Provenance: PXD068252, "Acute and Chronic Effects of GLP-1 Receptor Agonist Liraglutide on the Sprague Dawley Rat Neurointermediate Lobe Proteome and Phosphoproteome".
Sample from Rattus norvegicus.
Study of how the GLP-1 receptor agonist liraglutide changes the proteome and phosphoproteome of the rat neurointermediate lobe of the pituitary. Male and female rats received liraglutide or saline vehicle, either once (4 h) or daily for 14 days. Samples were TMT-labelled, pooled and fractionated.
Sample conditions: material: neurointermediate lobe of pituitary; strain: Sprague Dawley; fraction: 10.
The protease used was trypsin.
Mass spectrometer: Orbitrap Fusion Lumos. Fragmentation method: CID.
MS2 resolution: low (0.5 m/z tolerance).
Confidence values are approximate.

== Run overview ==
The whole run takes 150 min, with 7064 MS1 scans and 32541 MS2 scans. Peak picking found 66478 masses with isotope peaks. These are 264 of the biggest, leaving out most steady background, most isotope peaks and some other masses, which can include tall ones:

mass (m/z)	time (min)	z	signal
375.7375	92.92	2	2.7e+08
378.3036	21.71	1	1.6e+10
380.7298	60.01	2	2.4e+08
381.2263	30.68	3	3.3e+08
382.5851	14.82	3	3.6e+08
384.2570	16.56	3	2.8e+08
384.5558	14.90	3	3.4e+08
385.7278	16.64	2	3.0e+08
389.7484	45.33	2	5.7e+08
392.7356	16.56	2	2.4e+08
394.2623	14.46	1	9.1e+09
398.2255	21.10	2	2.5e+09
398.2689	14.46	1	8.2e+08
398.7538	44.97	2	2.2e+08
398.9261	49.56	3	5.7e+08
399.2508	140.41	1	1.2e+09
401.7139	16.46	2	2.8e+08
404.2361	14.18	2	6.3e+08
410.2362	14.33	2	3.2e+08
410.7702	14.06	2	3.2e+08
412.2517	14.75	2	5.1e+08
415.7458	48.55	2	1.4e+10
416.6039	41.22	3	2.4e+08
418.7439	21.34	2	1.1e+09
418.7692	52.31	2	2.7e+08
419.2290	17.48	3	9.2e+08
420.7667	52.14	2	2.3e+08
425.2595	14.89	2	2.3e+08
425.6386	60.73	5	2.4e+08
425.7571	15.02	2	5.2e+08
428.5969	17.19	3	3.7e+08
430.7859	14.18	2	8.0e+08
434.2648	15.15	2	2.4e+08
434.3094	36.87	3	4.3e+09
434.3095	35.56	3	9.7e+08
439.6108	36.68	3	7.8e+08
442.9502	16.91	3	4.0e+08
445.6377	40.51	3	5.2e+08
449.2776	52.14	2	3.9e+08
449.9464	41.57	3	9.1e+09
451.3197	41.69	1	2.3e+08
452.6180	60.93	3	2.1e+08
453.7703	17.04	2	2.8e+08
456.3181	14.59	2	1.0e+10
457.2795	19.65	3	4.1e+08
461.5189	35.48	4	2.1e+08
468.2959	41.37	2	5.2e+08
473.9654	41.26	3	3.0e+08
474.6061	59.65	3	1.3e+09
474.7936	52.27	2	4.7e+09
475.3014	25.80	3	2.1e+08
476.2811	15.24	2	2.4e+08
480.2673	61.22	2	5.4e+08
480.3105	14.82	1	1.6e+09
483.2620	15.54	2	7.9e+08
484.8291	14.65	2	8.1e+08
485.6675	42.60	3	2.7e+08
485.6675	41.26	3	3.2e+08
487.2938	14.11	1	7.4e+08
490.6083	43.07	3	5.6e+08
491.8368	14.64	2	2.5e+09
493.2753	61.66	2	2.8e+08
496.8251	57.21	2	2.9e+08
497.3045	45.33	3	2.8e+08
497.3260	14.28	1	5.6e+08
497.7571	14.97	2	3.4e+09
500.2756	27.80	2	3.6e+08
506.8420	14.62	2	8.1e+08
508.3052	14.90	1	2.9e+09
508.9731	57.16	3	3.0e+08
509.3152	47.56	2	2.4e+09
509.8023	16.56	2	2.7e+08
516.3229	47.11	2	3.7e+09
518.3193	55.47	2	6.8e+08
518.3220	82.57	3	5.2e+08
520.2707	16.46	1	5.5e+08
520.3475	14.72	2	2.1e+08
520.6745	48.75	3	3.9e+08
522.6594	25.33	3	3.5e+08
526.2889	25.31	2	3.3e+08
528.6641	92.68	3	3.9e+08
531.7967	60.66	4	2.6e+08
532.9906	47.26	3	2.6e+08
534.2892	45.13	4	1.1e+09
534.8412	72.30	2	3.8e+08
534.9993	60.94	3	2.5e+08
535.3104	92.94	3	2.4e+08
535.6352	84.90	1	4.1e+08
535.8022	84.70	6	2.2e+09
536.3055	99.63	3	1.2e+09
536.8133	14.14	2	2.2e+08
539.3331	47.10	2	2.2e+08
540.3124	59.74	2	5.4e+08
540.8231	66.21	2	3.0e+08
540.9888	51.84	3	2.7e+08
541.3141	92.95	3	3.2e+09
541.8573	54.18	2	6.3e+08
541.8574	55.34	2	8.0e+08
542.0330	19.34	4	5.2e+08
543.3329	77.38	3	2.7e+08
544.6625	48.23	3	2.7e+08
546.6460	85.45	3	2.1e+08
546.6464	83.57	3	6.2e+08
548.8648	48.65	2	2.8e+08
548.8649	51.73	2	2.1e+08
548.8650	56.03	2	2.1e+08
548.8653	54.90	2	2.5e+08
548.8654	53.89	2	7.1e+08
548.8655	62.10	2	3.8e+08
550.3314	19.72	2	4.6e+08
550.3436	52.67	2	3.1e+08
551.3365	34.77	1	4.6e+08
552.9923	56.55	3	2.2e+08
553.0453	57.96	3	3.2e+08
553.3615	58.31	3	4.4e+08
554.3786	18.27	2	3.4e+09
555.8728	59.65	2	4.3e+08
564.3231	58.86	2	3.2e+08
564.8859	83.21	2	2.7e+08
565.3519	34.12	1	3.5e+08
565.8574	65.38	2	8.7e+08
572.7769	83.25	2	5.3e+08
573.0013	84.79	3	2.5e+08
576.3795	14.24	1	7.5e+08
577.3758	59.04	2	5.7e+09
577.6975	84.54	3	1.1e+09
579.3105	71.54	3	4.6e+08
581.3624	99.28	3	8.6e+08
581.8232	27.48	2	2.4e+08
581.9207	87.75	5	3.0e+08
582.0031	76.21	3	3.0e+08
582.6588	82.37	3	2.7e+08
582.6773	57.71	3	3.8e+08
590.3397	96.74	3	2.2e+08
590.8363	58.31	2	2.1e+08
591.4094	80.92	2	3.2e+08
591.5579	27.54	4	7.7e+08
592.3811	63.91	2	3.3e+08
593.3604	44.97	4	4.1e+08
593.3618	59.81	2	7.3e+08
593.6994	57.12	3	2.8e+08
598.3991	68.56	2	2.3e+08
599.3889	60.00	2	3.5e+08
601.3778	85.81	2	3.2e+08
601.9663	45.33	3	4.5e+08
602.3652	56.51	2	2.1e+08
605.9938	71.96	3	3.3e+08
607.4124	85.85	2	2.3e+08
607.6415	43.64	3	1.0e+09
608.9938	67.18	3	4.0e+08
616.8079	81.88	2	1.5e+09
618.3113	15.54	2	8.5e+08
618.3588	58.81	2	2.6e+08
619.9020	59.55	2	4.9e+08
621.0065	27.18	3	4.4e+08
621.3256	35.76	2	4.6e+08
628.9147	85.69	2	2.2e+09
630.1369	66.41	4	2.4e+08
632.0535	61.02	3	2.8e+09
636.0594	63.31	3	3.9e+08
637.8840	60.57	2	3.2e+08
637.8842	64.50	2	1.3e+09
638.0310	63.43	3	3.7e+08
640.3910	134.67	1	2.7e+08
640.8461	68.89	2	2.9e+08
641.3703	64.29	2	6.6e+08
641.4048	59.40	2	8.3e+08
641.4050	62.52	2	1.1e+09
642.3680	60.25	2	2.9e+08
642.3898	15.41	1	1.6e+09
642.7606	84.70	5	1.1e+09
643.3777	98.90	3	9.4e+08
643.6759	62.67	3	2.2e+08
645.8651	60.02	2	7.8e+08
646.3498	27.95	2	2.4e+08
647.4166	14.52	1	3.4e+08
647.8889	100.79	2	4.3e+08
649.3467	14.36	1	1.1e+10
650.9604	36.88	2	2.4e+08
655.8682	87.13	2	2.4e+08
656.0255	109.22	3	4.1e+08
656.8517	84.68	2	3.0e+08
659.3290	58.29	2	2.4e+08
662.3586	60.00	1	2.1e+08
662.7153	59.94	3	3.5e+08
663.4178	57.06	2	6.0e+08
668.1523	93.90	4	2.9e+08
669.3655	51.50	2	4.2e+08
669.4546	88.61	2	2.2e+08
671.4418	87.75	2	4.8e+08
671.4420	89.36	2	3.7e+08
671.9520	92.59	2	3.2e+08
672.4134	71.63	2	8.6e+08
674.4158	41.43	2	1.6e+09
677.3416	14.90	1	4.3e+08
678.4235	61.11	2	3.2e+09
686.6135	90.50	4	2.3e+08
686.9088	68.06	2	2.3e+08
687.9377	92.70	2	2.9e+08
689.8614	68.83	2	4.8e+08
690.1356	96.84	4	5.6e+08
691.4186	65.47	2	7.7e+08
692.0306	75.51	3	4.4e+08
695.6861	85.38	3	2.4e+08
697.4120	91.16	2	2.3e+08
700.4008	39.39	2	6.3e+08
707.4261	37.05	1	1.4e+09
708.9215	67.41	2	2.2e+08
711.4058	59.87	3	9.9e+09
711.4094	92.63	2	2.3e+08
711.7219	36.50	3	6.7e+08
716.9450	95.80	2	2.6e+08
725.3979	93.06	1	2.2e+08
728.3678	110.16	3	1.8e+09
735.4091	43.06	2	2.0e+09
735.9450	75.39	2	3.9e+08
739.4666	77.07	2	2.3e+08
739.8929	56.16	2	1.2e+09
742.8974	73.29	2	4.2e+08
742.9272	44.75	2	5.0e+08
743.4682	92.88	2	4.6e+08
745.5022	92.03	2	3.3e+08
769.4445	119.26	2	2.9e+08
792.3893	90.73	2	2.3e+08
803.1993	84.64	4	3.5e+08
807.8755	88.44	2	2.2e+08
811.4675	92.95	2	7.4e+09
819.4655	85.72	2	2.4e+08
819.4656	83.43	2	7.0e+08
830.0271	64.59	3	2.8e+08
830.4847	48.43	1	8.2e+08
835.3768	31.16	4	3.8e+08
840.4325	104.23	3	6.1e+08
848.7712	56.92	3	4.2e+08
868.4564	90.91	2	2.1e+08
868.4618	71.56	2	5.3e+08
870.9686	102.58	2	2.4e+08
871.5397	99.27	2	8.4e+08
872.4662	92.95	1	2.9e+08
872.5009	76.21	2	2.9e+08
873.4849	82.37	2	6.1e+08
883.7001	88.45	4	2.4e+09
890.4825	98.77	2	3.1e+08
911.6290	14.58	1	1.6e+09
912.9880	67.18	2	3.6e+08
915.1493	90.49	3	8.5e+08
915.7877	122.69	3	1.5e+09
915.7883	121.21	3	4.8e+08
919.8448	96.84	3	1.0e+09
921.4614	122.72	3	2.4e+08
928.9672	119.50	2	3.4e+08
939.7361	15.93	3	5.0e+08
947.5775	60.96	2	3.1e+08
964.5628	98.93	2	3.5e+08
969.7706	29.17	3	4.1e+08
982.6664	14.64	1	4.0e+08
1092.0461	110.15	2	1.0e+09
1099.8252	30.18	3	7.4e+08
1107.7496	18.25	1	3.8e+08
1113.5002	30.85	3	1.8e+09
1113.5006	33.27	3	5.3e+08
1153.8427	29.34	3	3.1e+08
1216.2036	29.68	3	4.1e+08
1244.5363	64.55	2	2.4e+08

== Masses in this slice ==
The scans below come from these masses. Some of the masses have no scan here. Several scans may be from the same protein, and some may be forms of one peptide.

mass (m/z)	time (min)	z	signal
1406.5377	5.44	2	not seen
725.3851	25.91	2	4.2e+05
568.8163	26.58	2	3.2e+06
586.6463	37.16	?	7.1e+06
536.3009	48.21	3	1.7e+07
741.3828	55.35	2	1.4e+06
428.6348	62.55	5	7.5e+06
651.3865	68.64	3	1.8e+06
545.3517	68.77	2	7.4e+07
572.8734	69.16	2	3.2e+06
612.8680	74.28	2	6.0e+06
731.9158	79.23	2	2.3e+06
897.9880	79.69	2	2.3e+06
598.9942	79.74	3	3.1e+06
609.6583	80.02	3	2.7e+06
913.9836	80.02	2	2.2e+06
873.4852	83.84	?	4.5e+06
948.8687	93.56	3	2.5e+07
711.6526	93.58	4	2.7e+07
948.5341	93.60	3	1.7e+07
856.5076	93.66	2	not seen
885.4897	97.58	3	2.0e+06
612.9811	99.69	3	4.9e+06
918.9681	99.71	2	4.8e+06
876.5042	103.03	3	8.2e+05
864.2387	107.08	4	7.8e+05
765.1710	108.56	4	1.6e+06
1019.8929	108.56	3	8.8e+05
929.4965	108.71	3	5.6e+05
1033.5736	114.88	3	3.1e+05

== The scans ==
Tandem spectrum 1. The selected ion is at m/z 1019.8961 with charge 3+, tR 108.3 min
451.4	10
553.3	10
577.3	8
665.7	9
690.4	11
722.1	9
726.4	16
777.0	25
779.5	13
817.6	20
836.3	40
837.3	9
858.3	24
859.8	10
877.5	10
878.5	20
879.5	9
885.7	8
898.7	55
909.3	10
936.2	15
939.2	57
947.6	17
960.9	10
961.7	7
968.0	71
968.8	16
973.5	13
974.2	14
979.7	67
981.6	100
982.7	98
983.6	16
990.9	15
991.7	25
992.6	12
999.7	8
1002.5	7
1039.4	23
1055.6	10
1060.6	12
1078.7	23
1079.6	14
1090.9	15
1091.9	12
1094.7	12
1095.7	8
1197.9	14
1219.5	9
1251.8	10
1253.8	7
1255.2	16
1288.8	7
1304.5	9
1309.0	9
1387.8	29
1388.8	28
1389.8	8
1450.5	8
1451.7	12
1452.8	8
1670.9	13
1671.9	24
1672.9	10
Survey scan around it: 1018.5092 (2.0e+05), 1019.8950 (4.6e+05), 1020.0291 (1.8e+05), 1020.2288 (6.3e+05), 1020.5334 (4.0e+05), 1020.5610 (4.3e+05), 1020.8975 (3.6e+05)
Assigned peaks:
981.6  y9
1094.7  y10
1670.9  y15
836.3  y15²⁺
885.7  y16²⁺
990.9  y18²⁺
1090.9  y20²⁺
553.3  b2
779.5  b4
878.5  b5
991.7  b6
1078.7  b7
1288.8  b9
1387.8  b10
1039.4  b16²⁺
1309.0  b21²⁺
1060.6  b7-H2O
879.5  b5 13C
992.6  b6 13C
1079.6  b7 13C
1095.7  y10 13C
1388.8  b10 13C
Leading candidate: [+304.2071]-TFPEVISPLVPLDNHIPENAQPGIR (prob. 0.90)
From: Syndecan-4 (Sdc4, P34901)

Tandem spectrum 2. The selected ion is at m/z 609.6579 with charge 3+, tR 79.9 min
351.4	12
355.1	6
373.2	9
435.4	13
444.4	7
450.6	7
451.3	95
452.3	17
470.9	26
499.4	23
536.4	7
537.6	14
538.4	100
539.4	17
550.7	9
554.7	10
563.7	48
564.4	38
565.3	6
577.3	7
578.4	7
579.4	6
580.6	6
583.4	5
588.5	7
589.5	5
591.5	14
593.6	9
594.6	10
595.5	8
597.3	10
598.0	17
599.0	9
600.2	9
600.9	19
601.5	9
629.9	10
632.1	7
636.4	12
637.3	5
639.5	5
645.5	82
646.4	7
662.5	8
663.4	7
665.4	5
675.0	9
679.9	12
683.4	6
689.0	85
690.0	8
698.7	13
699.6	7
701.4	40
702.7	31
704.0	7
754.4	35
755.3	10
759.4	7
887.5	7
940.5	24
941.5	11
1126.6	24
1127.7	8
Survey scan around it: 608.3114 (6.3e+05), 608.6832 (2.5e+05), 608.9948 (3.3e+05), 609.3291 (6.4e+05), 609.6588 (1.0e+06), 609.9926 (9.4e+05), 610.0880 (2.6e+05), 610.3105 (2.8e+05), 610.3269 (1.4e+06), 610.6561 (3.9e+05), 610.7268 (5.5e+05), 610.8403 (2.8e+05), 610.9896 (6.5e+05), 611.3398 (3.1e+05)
Assigned peaks:
451.3  y1
538.4  y2
701.4  y3
351.4  y3²⁺
887.5  y5
444.4  y5²⁺
537.6  y6²⁺
591.5  b4
754.4  b5
940.5  b6
470.9  b6²⁺
499.4  b7²⁺
1126.6  b8
563.7  b8²⁺
645.5  b9²⁺
689.0  b10²⁺
636.4  b9-H2O²⁺
679.9  b10-H2O²⁺
435.4  a2 or y5-H2O²⁺
452.3  y1 13C
539.4  y2 13C
755.3  b5 13C
941.5  b6 13C
1127.7  b8 13C
Leading candidate: [+304.2071]-TGAGYWGEYSK[+304.2071] (prob. 0.99)
From: Sphingomyelin phosphodiesterase (Smpd1, Q5XIA6)

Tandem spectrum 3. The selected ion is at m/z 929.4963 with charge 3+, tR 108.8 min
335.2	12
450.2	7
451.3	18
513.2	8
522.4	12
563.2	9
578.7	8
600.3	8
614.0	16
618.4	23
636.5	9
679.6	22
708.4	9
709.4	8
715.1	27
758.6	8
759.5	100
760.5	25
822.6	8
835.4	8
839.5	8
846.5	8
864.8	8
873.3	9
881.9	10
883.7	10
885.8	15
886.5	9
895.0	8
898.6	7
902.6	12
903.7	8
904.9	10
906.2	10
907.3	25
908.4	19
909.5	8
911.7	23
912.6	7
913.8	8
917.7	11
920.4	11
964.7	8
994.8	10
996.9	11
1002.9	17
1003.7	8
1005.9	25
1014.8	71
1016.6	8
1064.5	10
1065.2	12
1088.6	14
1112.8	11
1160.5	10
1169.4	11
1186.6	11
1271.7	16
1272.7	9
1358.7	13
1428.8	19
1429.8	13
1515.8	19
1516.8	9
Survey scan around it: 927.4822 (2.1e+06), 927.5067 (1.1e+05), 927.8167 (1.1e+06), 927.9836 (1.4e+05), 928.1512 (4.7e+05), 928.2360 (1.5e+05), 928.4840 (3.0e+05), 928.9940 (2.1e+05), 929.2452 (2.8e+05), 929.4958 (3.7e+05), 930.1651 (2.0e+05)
Assigned peaks:
335.2  y2
450.2  y3
563.2  y4
759.5  y6
1016.6  y9
1271.7  y12
636.5  y12²⁺
1358.7  y13
618.4  b3
1428.8  b11
1515.8  b12
758.6  b12²⁺
835.4  b14²⁺
1014.8  b18²⁺
1112.8  b20²⁺
1169.4  b21²⁺
600.3  b3-H2O
760.5  y6 13C
1272.7  y12 13C
1516.8  b12 13C
Leading candidate: [+304.2071]-AELPPPYTAIASPGTSGIPVIN[+0.9840]C[+57.0215]R (prob. 0.90)
From: Type 2 phosphatidylinositol 4,5-bisphosphate 4-phosphatase (Pip4p2, Q4V888)

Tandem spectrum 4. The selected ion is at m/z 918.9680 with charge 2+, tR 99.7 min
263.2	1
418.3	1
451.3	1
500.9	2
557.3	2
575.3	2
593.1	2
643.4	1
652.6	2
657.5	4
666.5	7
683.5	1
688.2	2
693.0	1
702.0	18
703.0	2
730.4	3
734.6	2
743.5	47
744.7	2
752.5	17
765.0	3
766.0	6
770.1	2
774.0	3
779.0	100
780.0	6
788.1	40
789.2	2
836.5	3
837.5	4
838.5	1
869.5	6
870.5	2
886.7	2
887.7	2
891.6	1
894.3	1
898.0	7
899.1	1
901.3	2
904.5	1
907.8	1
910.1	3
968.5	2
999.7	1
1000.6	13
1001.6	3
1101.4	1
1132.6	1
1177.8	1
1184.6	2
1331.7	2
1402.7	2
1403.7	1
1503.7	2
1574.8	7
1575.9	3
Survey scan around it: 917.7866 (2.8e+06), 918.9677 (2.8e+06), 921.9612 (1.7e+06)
Assigned peaks:
837.5  y8
869.5  b5
1000.6  b6
1184.6  b8
1331.7  b9
1402.7  b10
752.5  b11²⁺
1574.8  b12
788.1  b12²⁺
836.5  b13²⁺
666.5  b3-NH3
743.5  b11-H2O²⁺
779.0  b12-H2O²⁺
910.1  precursor-H2O²⁺
838.5  y8 13C
870.5  b5 13C
1001.6  b6 13C
1403.7  b10 13C
1575.9  b12 13C
Leading candidate: [+304.2071]-IQHADMPSFATAPF (prob. 0.99)
From: Tubulin tyrosine ligase like 12 (Ttll12, D4A1Q9)

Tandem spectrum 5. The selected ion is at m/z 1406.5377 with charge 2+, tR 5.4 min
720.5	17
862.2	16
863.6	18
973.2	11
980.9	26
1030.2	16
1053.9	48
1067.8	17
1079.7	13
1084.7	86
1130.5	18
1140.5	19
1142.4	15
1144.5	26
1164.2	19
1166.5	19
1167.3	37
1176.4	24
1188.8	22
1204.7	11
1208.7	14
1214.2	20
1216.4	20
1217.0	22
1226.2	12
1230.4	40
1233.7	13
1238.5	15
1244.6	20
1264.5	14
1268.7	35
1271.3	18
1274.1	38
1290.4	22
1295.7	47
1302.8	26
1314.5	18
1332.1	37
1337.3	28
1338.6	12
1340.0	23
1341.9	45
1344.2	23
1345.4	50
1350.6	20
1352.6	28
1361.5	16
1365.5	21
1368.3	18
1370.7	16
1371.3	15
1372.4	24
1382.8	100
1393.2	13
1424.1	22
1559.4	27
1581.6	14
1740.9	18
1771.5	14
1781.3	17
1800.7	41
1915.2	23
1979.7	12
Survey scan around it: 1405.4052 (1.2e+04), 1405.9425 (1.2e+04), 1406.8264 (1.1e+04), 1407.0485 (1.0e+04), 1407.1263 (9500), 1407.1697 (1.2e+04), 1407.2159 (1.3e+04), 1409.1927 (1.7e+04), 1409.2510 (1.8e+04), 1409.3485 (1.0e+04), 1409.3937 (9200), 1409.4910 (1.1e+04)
Assigned peaks: none made
Leading candidate: no peptide assigned

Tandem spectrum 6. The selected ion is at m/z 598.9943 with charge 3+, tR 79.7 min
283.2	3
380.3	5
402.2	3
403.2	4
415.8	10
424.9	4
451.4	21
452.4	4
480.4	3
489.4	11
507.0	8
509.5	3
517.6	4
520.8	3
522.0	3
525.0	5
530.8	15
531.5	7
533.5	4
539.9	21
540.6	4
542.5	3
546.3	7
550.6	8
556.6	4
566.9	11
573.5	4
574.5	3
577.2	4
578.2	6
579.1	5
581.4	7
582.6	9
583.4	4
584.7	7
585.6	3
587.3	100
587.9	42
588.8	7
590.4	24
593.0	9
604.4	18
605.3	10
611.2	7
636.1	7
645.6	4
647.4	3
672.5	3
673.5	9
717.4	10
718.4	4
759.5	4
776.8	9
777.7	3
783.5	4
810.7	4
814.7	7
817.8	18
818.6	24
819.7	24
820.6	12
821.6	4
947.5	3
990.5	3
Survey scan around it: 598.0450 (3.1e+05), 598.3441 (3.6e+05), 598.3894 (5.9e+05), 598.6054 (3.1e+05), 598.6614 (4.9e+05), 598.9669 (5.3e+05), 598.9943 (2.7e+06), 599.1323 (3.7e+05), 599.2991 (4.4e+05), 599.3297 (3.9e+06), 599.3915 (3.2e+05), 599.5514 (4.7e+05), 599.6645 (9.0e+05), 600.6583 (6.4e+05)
Assigned peaks:
604.4  y5
818.6  y7
947.5  y8
546.3  b3
489.4  b8²⁺
539.9  b9²⁺
415.8  b7-H2O²⁺
530.8  b9-H2O²⁺
587.3  b10-H2O²⁺ or y5-NH3
717.4  y6 or y14²⁺
593.0  precursor-H2O³⁺
Leading candidate: [+304.2071]-GLASGSAETLPANFR (prob. 0.99)
From: PTPRF interacting protein alpha 1 (Ppfia1, A0A0G2K3L9)

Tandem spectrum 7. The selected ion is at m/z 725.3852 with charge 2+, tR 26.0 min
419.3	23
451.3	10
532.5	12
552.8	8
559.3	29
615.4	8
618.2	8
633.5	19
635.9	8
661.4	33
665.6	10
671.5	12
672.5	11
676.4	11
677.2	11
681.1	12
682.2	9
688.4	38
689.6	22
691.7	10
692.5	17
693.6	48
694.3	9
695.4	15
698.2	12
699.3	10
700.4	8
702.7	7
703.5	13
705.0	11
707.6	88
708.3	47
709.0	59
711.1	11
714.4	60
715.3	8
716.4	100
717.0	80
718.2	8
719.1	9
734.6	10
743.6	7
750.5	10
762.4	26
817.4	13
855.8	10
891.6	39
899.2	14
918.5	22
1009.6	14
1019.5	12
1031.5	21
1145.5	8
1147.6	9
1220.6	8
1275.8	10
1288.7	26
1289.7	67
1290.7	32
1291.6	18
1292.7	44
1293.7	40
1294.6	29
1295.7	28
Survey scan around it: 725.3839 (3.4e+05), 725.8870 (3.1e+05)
Assigned peaks:
559.3  y4
688.4  y5
817.4  y6
918.5  y7
1031.5  y8
419.3  b1
532.5  b2
633.5  b3
762.4  b4
891.6  b5
1019.5  b6
1147.6  b7
1275.8  b8
615.4  b3-H2O
716.4  precursor-H2O²⁺
689.6  y5 13C
Leading candidate: [+304.2071]-NLTEEQQQR (prob. 0.99)
From: TIMELESS-interacting protein (Tipin, Q4QR88)

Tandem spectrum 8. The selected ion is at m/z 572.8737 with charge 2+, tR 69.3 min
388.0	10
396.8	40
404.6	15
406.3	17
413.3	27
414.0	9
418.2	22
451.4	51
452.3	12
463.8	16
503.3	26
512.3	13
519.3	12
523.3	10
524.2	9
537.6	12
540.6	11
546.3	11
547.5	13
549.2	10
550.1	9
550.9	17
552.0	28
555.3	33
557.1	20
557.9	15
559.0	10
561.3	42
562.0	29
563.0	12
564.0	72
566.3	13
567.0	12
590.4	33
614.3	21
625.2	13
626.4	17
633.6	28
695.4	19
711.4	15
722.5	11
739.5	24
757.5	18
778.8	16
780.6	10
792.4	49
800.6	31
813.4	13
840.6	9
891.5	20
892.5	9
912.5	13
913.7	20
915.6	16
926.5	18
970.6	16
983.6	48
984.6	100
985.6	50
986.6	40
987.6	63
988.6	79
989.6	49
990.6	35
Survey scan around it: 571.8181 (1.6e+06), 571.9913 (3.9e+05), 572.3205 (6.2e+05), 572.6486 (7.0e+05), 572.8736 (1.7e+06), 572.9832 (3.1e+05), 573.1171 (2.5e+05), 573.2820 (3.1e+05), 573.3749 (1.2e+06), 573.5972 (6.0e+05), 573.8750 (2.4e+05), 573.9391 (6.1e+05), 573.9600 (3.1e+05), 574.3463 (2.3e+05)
Assigned peaks:
555.3  y5
626.4  y6
739.5  y7
406.3  b1
519.3  b2
590.4  b3
800.6  b5
913.7  b6
970.6  b7
722.5  y7-NH3
564.0  precursor-H2O²⁺
Leading candidate: [+304.2071]-TIAPIIGR (prob. 0.98)
From: Cell division cycle 5-like protein (Cdc5l, O08837)

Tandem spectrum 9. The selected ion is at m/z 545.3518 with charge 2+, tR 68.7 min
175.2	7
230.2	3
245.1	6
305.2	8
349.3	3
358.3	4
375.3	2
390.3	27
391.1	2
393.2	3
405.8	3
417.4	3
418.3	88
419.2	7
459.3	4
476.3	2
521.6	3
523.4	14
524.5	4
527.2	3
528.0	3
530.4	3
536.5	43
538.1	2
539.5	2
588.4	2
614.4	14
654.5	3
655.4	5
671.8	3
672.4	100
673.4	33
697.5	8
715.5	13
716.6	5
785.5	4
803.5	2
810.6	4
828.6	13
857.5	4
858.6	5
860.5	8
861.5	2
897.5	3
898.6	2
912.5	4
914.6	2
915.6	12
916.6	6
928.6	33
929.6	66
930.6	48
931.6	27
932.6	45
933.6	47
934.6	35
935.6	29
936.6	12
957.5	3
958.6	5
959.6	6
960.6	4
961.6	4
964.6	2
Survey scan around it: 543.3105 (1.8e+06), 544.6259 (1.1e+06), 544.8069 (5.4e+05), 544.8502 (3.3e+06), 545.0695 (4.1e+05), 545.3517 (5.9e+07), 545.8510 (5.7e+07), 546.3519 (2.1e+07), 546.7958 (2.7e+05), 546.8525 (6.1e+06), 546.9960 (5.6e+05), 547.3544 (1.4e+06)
Assigned peaks:
175.2  y1
375.3  y3
476.3  y4
672.4  y6
418.3  b1
614.4  b3
715.5  b4
828.6  b5
915.6  b6
459.3  y4-NH3
654.5  y6-H2O
655.4  y6-NH3
697.5  b4-H2O
810.6  b5-H2O
897.5  b6-H2O
390.3  a1
536.5  precursor-H2O²⁺
419.2  b1 13C
673.4  y6 13C
716.6  b4 13C
916.6  b6 13C
Leading candidate: [+304.2071]-IPVTLSR (prob. 0.70); alternatively something unlisted (prob. 0.30)
From: Vesicular membrane protein p24 (Predicted), isoform CRA_a (Nrsn1, A6KLD9), if the peptide is right

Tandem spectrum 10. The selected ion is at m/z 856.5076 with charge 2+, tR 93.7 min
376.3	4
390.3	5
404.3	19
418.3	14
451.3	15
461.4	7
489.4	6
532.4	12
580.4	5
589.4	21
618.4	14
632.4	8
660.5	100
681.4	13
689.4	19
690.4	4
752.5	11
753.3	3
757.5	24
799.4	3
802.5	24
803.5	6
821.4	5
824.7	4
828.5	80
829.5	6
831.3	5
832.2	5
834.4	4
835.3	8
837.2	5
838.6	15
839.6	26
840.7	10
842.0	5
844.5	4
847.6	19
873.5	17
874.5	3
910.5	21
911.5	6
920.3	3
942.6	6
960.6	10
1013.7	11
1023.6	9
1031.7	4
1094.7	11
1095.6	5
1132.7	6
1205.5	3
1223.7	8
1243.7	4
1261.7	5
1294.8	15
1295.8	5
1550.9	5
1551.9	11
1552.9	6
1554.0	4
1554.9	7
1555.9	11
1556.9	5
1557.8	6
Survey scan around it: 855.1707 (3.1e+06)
Assigned peaks:
451.3  y1
580.4  y2
681.4  y3
752.5  y4
839.6  y5
910.5  y6
1023.6  y7
1094.7  y8
1223.7  y9
1294.8  y10
418.3  b1
489.4  b2
618.4  b3
689.4  b4
802.5  b5
873.5  b6
960.6  b7
1031.7  b8
1132.7  b9
1261.7  b10
821.4  y5-H2O
942.6  b7-H2O
1013.7  b8-H2O
1243.7  b10-H2O
390.3  a1
461.4  a2
847.6  precursor-H2O²⁺
690.4  b4 13C
753.3  y4 13C
803.5  b5 13C
840.7  y5 13C
874.5  b6 13C
911.5  y6 13C
1095.6  y8 13C
1295.8  y10 13C
Leading candidate: [+304.2071]-LAEALASATEK[+304.2071] (prob. 0.99)
From: Tudor-interacting repair regulator protein (Nudt16l1, A0A8I6A320)

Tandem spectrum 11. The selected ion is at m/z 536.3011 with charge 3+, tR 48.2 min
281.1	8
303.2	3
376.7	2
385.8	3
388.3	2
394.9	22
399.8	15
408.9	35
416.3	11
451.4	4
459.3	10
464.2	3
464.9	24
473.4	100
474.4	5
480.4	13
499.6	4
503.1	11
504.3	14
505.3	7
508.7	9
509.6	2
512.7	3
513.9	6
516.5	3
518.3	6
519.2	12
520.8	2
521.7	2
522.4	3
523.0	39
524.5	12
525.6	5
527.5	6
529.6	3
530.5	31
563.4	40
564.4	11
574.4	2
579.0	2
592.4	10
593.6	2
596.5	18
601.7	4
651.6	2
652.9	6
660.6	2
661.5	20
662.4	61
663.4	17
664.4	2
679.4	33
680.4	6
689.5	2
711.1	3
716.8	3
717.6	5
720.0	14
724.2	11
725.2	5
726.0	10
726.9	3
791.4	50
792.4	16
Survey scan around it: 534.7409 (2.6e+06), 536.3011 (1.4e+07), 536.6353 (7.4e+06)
Assigned peaks:
303.2  y2
416.3  y3
563.4  y4
662.4  y5
791.4  y6
464.9  y7²⁺
508.7  y8²⁺
592.4  b3
679.4  b4
408.9  b5²⁺
473.4  b6²⁺
523.0  b7²⁺
596.5  b8²⁺
652.9  b9²⁺
574.4  b3-H2O
399.8  b5-H2O²⁺
530.5  precursor-H2O³⁺
663.4  y5 13C
680.4  b4 13C
792.4  y6 13C
Leading candidate: [+304.2071]-TVSSHEVFLQR (prob. 0.99)
From: Sorting nexin-5 (Snx5, B1H267)

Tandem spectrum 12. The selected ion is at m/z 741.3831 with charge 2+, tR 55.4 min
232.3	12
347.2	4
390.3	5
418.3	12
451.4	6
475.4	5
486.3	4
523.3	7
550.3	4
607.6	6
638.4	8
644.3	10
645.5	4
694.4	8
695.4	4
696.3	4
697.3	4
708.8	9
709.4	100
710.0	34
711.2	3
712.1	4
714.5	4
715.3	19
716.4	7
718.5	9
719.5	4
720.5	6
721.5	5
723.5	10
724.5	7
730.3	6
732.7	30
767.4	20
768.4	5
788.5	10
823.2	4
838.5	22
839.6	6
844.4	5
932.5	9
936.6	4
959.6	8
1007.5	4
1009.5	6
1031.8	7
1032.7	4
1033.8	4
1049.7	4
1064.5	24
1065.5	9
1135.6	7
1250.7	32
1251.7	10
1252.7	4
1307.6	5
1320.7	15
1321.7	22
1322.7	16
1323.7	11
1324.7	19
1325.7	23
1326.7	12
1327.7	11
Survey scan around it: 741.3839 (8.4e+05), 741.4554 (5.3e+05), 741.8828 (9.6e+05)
Assigned peaks:
232.3  y2
347.2  y3
644.3  y6
715.3  y7
844.4  y8
1007.5  y9
1064.5  y10
418.3  b1
475.4  b2
638.4  b3
767.4  b4
838.5  b5
1135.6  b8
1250.7  b9
1307.6  b10
390.3  a1
732.7  precursor-H2O²⁺
645.5  y6 13C
716.4  y7 13C
768.4  b4 13C
839.6  b5 13C
1065.5  y10 13C
1251.7  b9 13C
Leading candidate: [+304.2071]-LGYEAPAEDGR (prob. 0.99)
From: Tensin 2 (Tns2, A0A8I6AQ81)

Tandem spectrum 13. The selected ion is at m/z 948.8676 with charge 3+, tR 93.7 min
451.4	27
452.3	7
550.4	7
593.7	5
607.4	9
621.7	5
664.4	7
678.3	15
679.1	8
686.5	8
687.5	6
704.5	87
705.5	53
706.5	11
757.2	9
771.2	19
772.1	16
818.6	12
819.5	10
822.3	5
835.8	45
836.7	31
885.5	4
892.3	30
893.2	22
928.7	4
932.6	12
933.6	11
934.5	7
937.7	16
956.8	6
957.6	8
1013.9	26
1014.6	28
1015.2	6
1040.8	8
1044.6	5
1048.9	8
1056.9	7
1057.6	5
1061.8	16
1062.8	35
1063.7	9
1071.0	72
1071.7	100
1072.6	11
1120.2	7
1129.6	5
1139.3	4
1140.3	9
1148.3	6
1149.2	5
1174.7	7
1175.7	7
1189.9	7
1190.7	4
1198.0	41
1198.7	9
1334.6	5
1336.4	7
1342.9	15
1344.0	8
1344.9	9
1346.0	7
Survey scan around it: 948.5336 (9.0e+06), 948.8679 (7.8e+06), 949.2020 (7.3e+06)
Assigned peaks:
451.4  y1
550.4  y2
607.4  y3
704.5  y4
818.6  y5
932.6  y6
1174.7  y8
835.8  b9²⁺
1013.9  b12²⁺
1071.0  b13²⁺
1148.3  b15²⁺
1198.0  b16²⁺
686.5  y4-H2O
1044.6  y7-NH3
1139.3  b15-H2O²⁺
452.3  y1 13C
1175.7  y8 13C
Leading candidate: [+304.2071]-K[+304.2071]GFN[+0.9840]EGLWEIENNPGVK[+304.2071] (prob. 0.90)
From: Hepatoma-derived growth factor-related protein 3 (Hdgfl3, Q923W4)

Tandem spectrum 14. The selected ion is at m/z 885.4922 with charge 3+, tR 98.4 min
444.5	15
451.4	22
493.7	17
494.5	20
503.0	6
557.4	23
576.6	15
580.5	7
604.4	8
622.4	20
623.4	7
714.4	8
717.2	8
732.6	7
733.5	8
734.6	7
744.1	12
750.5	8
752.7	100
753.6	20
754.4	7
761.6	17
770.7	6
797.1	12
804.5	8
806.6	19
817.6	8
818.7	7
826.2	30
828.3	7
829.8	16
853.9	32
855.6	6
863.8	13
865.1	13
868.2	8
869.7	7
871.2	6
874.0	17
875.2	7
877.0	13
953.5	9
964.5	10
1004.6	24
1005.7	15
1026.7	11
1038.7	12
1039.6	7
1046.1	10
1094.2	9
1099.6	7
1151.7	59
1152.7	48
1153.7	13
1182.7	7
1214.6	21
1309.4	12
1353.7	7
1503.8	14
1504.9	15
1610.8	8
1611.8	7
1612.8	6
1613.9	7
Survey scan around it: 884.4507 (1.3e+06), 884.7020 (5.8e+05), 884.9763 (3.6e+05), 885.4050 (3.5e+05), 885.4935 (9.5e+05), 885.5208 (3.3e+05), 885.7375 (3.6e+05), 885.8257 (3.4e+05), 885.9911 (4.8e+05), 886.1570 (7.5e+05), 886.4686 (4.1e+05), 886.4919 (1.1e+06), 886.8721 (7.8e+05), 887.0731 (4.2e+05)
Assigned peaks:
451.4  y1
622.4  y3
750.5  y4
1503.8  y11
752.7  y11²⁺
826.2  y12²⁺
804.5  b5
1004.6  b7
1151.7  b8
576.6  b8²⁺
717.2  b11²⁺
953.5  b15²⁺
604.4  y3-H2O
732.6  y4-H2O
733.5  y4-NH3
623.4  y3 13C
1005.7  b7 13C
1152.7  b8 13C
1504.9  y11 13C
Leading candidate: [+304.2071]-STPTLTVFPPSTEELQGNK[+304.2071] (prob. 0.99)
From: Ig lambda-2 chain C region (P20767)

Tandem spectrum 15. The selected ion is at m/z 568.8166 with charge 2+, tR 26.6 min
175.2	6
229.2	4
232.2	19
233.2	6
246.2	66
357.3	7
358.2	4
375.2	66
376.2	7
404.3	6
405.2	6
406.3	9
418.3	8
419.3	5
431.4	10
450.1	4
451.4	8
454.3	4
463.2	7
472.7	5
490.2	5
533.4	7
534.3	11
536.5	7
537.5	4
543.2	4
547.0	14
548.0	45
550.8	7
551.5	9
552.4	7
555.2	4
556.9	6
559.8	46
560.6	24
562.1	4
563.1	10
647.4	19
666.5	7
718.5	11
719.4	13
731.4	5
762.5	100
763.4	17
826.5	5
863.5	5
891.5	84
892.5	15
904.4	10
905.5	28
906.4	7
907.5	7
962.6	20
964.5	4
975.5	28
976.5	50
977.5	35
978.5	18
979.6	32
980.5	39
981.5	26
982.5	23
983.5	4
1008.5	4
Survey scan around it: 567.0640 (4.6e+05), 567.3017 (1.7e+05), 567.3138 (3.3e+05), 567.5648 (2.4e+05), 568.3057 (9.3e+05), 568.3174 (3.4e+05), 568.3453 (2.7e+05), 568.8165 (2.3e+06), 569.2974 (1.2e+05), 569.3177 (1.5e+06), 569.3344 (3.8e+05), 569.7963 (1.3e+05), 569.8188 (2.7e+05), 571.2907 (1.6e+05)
Assigned peaks:
175.2  y1
246.2  y2
375.2  y3
490.2  y4
731.4  y6
406.3  b1
534.3  b2
647.4  b3
762.5  b4
891.5  b5
962.6  b6
229.2  y2-NH3
863.5  a5
559.8  precursor-H2O²⁺
376.2  y3 13C
763.4  b4 13C
892.5  b5 13C
Leading candidate: [+304.2071]-TQLDEAR (prob. 0.99)
From: E3 ubiquitin-protein ligase BRE1B (Rnf40, Q8CJB9)

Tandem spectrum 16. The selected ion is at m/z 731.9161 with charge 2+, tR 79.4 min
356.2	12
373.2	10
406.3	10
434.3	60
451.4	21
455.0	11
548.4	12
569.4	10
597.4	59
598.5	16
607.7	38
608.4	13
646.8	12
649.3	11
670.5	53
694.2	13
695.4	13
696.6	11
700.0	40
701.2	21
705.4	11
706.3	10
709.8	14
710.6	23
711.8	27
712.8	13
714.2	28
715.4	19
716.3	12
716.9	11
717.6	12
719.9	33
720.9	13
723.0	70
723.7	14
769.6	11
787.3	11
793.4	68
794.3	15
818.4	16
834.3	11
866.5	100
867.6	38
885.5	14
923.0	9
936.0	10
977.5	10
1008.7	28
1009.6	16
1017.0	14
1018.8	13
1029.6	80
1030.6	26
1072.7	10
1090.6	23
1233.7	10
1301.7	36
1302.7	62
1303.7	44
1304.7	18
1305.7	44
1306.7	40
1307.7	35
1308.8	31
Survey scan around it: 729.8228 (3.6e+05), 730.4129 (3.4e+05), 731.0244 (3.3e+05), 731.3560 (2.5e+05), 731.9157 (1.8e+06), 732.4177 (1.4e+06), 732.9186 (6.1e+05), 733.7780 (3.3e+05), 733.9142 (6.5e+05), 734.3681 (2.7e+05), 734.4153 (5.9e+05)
Assigned peaks:
373.2  y3
670.5  y6
769.6  y7
866.5  y8
1029.6  y9
434.3  b1
597.4  b2
793.4  b4
977.5  b6
1090.6  b7
356.2  y3-NH3
1072.7  b7-H2O
406.3  a1
569.4  a2
723.0  precursor-H2O²⁺
598.5  b2 13C
794.3  b4 13C
867.6  y8 13C
1030.6  y9 13C
Leading candidate: [+304.2071]-EYPVPSLPTR (prob. 0.99)
From: Hematopoietic lineage cell-specific protein (Hcls1, Q68FX4)

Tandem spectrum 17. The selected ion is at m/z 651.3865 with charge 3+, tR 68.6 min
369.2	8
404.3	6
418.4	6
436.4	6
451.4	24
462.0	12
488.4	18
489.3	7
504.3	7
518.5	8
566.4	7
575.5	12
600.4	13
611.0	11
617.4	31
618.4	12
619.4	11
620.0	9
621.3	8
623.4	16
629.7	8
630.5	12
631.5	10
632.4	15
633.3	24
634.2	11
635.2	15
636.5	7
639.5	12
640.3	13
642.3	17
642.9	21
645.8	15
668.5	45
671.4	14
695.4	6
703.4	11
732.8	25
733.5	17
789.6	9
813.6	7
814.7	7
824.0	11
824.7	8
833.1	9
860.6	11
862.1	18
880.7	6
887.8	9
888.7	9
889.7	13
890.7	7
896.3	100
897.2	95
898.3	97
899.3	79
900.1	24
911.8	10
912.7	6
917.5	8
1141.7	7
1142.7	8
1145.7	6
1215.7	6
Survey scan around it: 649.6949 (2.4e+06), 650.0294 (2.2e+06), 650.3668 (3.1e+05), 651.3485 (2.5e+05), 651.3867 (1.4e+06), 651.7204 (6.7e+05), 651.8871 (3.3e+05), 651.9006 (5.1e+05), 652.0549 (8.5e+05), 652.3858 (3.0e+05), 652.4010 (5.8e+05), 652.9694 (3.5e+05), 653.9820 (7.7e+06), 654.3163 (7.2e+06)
Assigned peaks:
488.4  y4
617.4  y5
917.5  y8
1215.7  y11
462.0  b3²⁺
518.5  b4²⁺
575.5  b5²⁺
611.0  b6²⁺
668.5  b7²⁺
789.6  b9²⁺
833.1  b10²⁺
889.7  b11²⁺
600.4  y5-NH3
1141.7  y10-NH3
880.7  b11-H2O²⁺
645.8  precursor-H2O³⁺
489.3  y4 13C
618.4  y5 13C
Leading candidate: [+304.2071]-K[+304.2071]GQLNADEISLR (prob. 0.99)
From: Eukaryotic translation initiation factor 4 gamma 2 (Eif4g2, A0ABZ3NNC4)

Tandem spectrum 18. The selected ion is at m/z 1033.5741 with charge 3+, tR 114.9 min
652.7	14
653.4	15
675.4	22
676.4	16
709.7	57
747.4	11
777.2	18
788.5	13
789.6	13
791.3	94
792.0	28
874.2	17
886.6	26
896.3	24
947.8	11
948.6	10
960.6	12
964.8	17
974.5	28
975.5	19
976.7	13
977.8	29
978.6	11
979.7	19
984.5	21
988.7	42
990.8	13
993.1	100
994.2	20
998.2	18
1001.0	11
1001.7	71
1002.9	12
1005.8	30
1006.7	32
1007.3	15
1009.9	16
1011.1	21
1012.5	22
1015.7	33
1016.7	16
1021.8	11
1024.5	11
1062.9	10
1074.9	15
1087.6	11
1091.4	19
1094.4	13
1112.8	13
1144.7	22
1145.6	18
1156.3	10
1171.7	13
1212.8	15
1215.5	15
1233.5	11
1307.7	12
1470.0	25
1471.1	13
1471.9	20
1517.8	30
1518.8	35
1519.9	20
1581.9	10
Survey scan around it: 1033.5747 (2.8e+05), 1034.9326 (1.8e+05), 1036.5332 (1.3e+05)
Assigned peaks:
675.4  y6
788.5  y7
974.5  y9
1087.6  y10
1144.7  y11
1307.7  y12
1517.8  y14
709.7  b7²⁺
791.3  b8²⁺
896.3  b10²⁺
977.8  b11²⁺
1005.8  b12²⁺
1062.9  b13²⁺
1091.4  b14²⁺
975.5  y9 13C
1145.6  y11 13C
1518.8  y14 13C
Leading candidate: [+304.2071]-YGK[+304.2071]SPYLYPLYGLGELPQGFAR via the M+1 peak (prob. 0.99)
From: Rab GDP dissociation inhibitor alpha (Gdi1, P50398) (or a close relative)

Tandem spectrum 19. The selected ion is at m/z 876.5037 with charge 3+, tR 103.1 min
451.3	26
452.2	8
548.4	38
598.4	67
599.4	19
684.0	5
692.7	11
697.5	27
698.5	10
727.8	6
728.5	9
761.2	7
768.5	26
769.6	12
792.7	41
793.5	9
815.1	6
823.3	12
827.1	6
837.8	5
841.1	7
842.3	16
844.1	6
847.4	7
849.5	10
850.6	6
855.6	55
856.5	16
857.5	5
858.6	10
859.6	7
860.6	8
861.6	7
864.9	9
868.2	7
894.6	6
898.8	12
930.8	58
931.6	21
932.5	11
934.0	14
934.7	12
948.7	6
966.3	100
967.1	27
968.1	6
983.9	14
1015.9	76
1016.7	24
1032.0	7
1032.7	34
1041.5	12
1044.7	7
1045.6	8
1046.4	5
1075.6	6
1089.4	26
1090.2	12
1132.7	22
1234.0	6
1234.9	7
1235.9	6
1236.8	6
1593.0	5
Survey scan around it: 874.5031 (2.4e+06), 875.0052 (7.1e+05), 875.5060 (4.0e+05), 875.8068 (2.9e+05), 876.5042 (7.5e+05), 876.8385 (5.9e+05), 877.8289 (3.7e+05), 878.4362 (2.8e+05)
Assigned peaks:
451.3  y1
598.4  y2
697.5  y3
768.5  y4
1044.7  y6
692.7  b6²⁺
727.8  b7²⁺
792.7  b8²⁺
930.8  b10²⁺
966.3  b11²⁺
1015.9  b12²⁺
1089.4  b13²⁺
864.9  b9-H2O²⁺
599.4  y2 13C
698.5  y3 13C
769.6  y4 13C
Leading candidate: [+304.2071]-M[+15.9949]K[+304.2071]QELEAEYLAVFK[+304.2071] (prob. 0.99)
From: Sorting nexin-5 (Snx5, B1H267)

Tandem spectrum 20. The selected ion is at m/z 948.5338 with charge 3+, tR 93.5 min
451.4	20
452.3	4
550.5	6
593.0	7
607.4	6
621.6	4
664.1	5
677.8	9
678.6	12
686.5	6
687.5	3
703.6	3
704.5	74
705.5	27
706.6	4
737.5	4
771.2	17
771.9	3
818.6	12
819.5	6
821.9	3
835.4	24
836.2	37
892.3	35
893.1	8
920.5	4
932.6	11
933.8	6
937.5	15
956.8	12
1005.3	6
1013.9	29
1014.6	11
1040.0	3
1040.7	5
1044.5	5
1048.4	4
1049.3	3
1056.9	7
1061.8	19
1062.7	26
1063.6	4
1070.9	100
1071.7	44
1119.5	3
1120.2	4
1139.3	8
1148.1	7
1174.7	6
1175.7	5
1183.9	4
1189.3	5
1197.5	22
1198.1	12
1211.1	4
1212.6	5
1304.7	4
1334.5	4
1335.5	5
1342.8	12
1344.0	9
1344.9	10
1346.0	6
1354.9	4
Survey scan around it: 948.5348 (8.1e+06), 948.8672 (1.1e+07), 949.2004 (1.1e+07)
Against scan 13, the neutral mass is about 1.00 Da lighter. The peaks in common include scan 13's b13²⁺, y1, y2, y3, y4, y5, y6 and y8.
Assigned peaks:
451.4  y1
550.5  y2
607.4  y3
704.5  y4
818.6  y5
932.6  y6
1174.7  y8
737.5  b1
593.0  b5²⁺
1354.9  b7
677.8  b7²⁺
771.2  b8²⁺
835.4  b9²⁺
892.3  b10²⁺
956.8  b11²⁺
1013.9  b12²⁺
1070.9  b13²⁺
1197.5  b16²⁺
686.5  y4-H2O
1061.8  b13-H2O²⁺
452.3  y1 13C
705.5  y4 13C
819.5  y5 13C
933.8  y6 13C
1175.7  y8 13C
Leading candidate: [+304.2071]-K[+304.2071]GFNEGLWEIENNPGVK[+304.2071] (prob. 0.99)
From: Hepatoma-derived growth factor-related protein 3 (Hdgfl3, Q923W4)

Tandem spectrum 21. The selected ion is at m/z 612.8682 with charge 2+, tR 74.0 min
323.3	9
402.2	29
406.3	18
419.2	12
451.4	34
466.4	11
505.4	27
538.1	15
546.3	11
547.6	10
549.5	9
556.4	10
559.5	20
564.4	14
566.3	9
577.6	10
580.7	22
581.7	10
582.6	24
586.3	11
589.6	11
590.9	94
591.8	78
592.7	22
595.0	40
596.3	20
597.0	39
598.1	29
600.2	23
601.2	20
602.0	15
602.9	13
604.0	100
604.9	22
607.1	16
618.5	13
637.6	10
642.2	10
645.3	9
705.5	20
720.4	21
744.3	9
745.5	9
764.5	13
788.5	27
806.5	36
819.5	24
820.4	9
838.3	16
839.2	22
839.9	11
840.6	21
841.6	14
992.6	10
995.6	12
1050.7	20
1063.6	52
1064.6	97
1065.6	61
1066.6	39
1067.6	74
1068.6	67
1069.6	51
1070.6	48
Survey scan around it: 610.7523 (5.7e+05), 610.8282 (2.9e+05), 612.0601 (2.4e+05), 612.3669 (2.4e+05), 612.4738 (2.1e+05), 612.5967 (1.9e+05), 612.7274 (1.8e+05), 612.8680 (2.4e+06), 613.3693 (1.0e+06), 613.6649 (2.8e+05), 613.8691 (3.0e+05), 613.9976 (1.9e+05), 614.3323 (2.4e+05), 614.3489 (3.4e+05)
Assigned peaks:
419.2  y3
720.4  y6
819.5  y7
406.3  b1
505.4  b2
618.5  b3
705.5  b4
806.5  b5
1050.7  b7
402.2  y3-NH3
788.5  b5-H2O
604.0  precursor-H2O²⁺
820.4  y7 13C
Leading candidate: [+304.2071]-TVLSTPFR (prob. 0.99)
From: Cell division cycle 5-like protein (Cdc5l, O08837)

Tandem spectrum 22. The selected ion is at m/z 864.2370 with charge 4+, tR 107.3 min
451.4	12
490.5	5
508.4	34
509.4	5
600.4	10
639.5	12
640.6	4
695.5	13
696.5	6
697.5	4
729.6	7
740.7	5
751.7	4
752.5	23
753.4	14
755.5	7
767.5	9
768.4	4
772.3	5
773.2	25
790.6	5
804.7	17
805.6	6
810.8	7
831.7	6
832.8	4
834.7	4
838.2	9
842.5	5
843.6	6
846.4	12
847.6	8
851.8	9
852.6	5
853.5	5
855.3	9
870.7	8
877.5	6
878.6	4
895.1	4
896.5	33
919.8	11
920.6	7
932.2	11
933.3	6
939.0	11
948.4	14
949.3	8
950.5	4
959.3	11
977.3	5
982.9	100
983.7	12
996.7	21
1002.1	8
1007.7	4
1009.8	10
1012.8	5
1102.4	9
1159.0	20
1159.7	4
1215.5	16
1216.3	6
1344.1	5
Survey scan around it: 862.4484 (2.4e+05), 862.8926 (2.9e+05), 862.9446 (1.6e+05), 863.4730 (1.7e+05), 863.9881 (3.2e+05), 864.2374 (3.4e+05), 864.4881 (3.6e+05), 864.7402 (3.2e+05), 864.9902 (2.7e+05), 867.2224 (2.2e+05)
Assigned peaks:
451.4  y1
508.4  y2
639.5  y3
767.5  y4
896.5  y5
838.2  b9²⁺
895.1  b10²⁺
959.3  b11²⁺
1009.8  b12²⁺
1102.4  b14²⁺
1159.0  b15²⁺
1215.5  b16²⁺
509.4  y2 13C
640.6  y3 13C
768.4  y4 13C
Leading candidate: [+304.2071]-EK[+304.2071]IPQLDELNQTGQILQEQMGK[+304.2071] via the M+1 peak (prob. 0.90); alternatively [+304.2071]-EK[+304.2071]IPQLDELN[+0.9840]QTGQILQEQMGK[+304.2071] (prob. 0.05)
From: Utrophin (Utrn, G3V7L1)

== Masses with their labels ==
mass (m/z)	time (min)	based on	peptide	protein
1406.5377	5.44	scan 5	not assigned	-
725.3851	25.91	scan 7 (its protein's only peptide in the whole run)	[+304.2071]-NLTEEQQQR	Tipin (rests on one peptide)
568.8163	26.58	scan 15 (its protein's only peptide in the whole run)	[+304.2071]-TQLDEAR	Rnf40 (rests on one peptide)
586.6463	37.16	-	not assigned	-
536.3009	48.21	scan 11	[+304.2071]-TVSSHEVFLQR	Snx5
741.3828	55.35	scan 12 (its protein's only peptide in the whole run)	[+304.2071]-LGYEAPAEDGR	Tns2 (rests on one peptide)
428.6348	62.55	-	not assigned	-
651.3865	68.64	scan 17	[+304.2071]-K[+304.2071]GQLNADEISLR	Eif4g2
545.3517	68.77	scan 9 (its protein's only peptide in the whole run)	[+304.2071]-IPVTLSR (uncertain)	Nrsn1, if the peptide is right (rests on one peptide)
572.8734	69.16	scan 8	[+304.2071]-TIAPIIGR	Cdc5l
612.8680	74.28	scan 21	[+304.2071]-TVLSTPFR	Cdc5l
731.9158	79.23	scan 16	[+304.2071]-EYPVPSLPTR	Hcls1
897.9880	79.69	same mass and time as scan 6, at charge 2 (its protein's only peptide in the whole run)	[+304.2071]-GLASGSAETLPANFR	Ppfia1 (rests on one peptide)
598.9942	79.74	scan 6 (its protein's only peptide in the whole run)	[+304.2071]-GLASGSAETLPANFR	Ppfia1 (rests on one peptide)
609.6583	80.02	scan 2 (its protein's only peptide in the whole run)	[+304.2071]-TGAGYWGEYSK[+304.2071]	Smpd1 (rests on one peptide)
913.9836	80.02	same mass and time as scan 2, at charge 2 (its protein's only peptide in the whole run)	[+304.2071]-TGAGYWGEYSK[+304.2071]	Smpd1 (rests on one peptide)
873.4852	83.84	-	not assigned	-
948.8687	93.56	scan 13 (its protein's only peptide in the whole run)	[+304.2071]-K[+304.2071]GFN[+0.9840]EGLWEIENNPGVK[+304.2071]	Hdgfl3 (rests on one peptide)
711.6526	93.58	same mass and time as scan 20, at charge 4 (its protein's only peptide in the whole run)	[+304.2071]-K[+304.2071]GFNEGLWEIENNPGVK[+304.2071]	Hdgfl3 (rests on one peptide)
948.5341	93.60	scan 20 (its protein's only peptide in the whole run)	[+304.2071]-K[+304.2071]GFNEGLWEIENNPGVK[+304.2071]	Hdgfl3 (rests on one peptide)
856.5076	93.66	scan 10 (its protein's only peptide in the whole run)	[+304.2071]-LAEALASATEK[+304.2071]	Nudt16l1 (rests on one peptide)
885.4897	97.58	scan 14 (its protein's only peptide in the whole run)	[+304.2071]-STPTLTVFPPSTEELQGNK[+304.2071]	Ig lambda-2 chain C region (P20767) (rests on one peptide)
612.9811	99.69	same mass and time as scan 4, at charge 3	[+304.2071]-IQHADMPSFATAPF	Ttll12
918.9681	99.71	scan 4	[+304.2071]-IQHADMPSFATAPF	Ttll12
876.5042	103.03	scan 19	[+304.2071]-M[+15.9949]K[+304.2071]QELEAEYLAVFK[+304.2071]	Snx5
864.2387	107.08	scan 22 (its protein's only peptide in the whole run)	[+304.2071]-EK[+304.2071]IPQLDELNQTGQILQEQMGK[+304.2071] via the M+1 peak	Utrn (rests on one peptide)
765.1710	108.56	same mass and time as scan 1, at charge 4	[+304.2071]-TFPEVISPLVPLDNHIPENAQPGIR	Sdc4
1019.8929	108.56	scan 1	[+304.2071]-TFPEVISPLVPLDNHIPENAQPGIR	Sdc4
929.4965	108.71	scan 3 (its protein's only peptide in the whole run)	[+304.2071]-AELPPPYTAIASPGTSGIPVIN[+0.9840]C[+57.0215]R	Pip4p2 (rests on one peptide)
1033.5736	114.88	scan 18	[+304.2071]-YGK[+304.2071]SPYLYPLYGLGELPQGFAR via the M+1 peak	Gdi1 (or a close relative)

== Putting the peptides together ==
- Scans 8 and 21: 2 peptides of Cell division cycle 5-like protein (Cdc5l, O08837). These scans cover residues 84-91 and 407-414 of its 802 residues.
- Scans 11 and 19: 2 peptides of Sorting nexin-5 (Snx5, B1H267). These scans cover residues 124-137 and 139-149 of its 404 residues.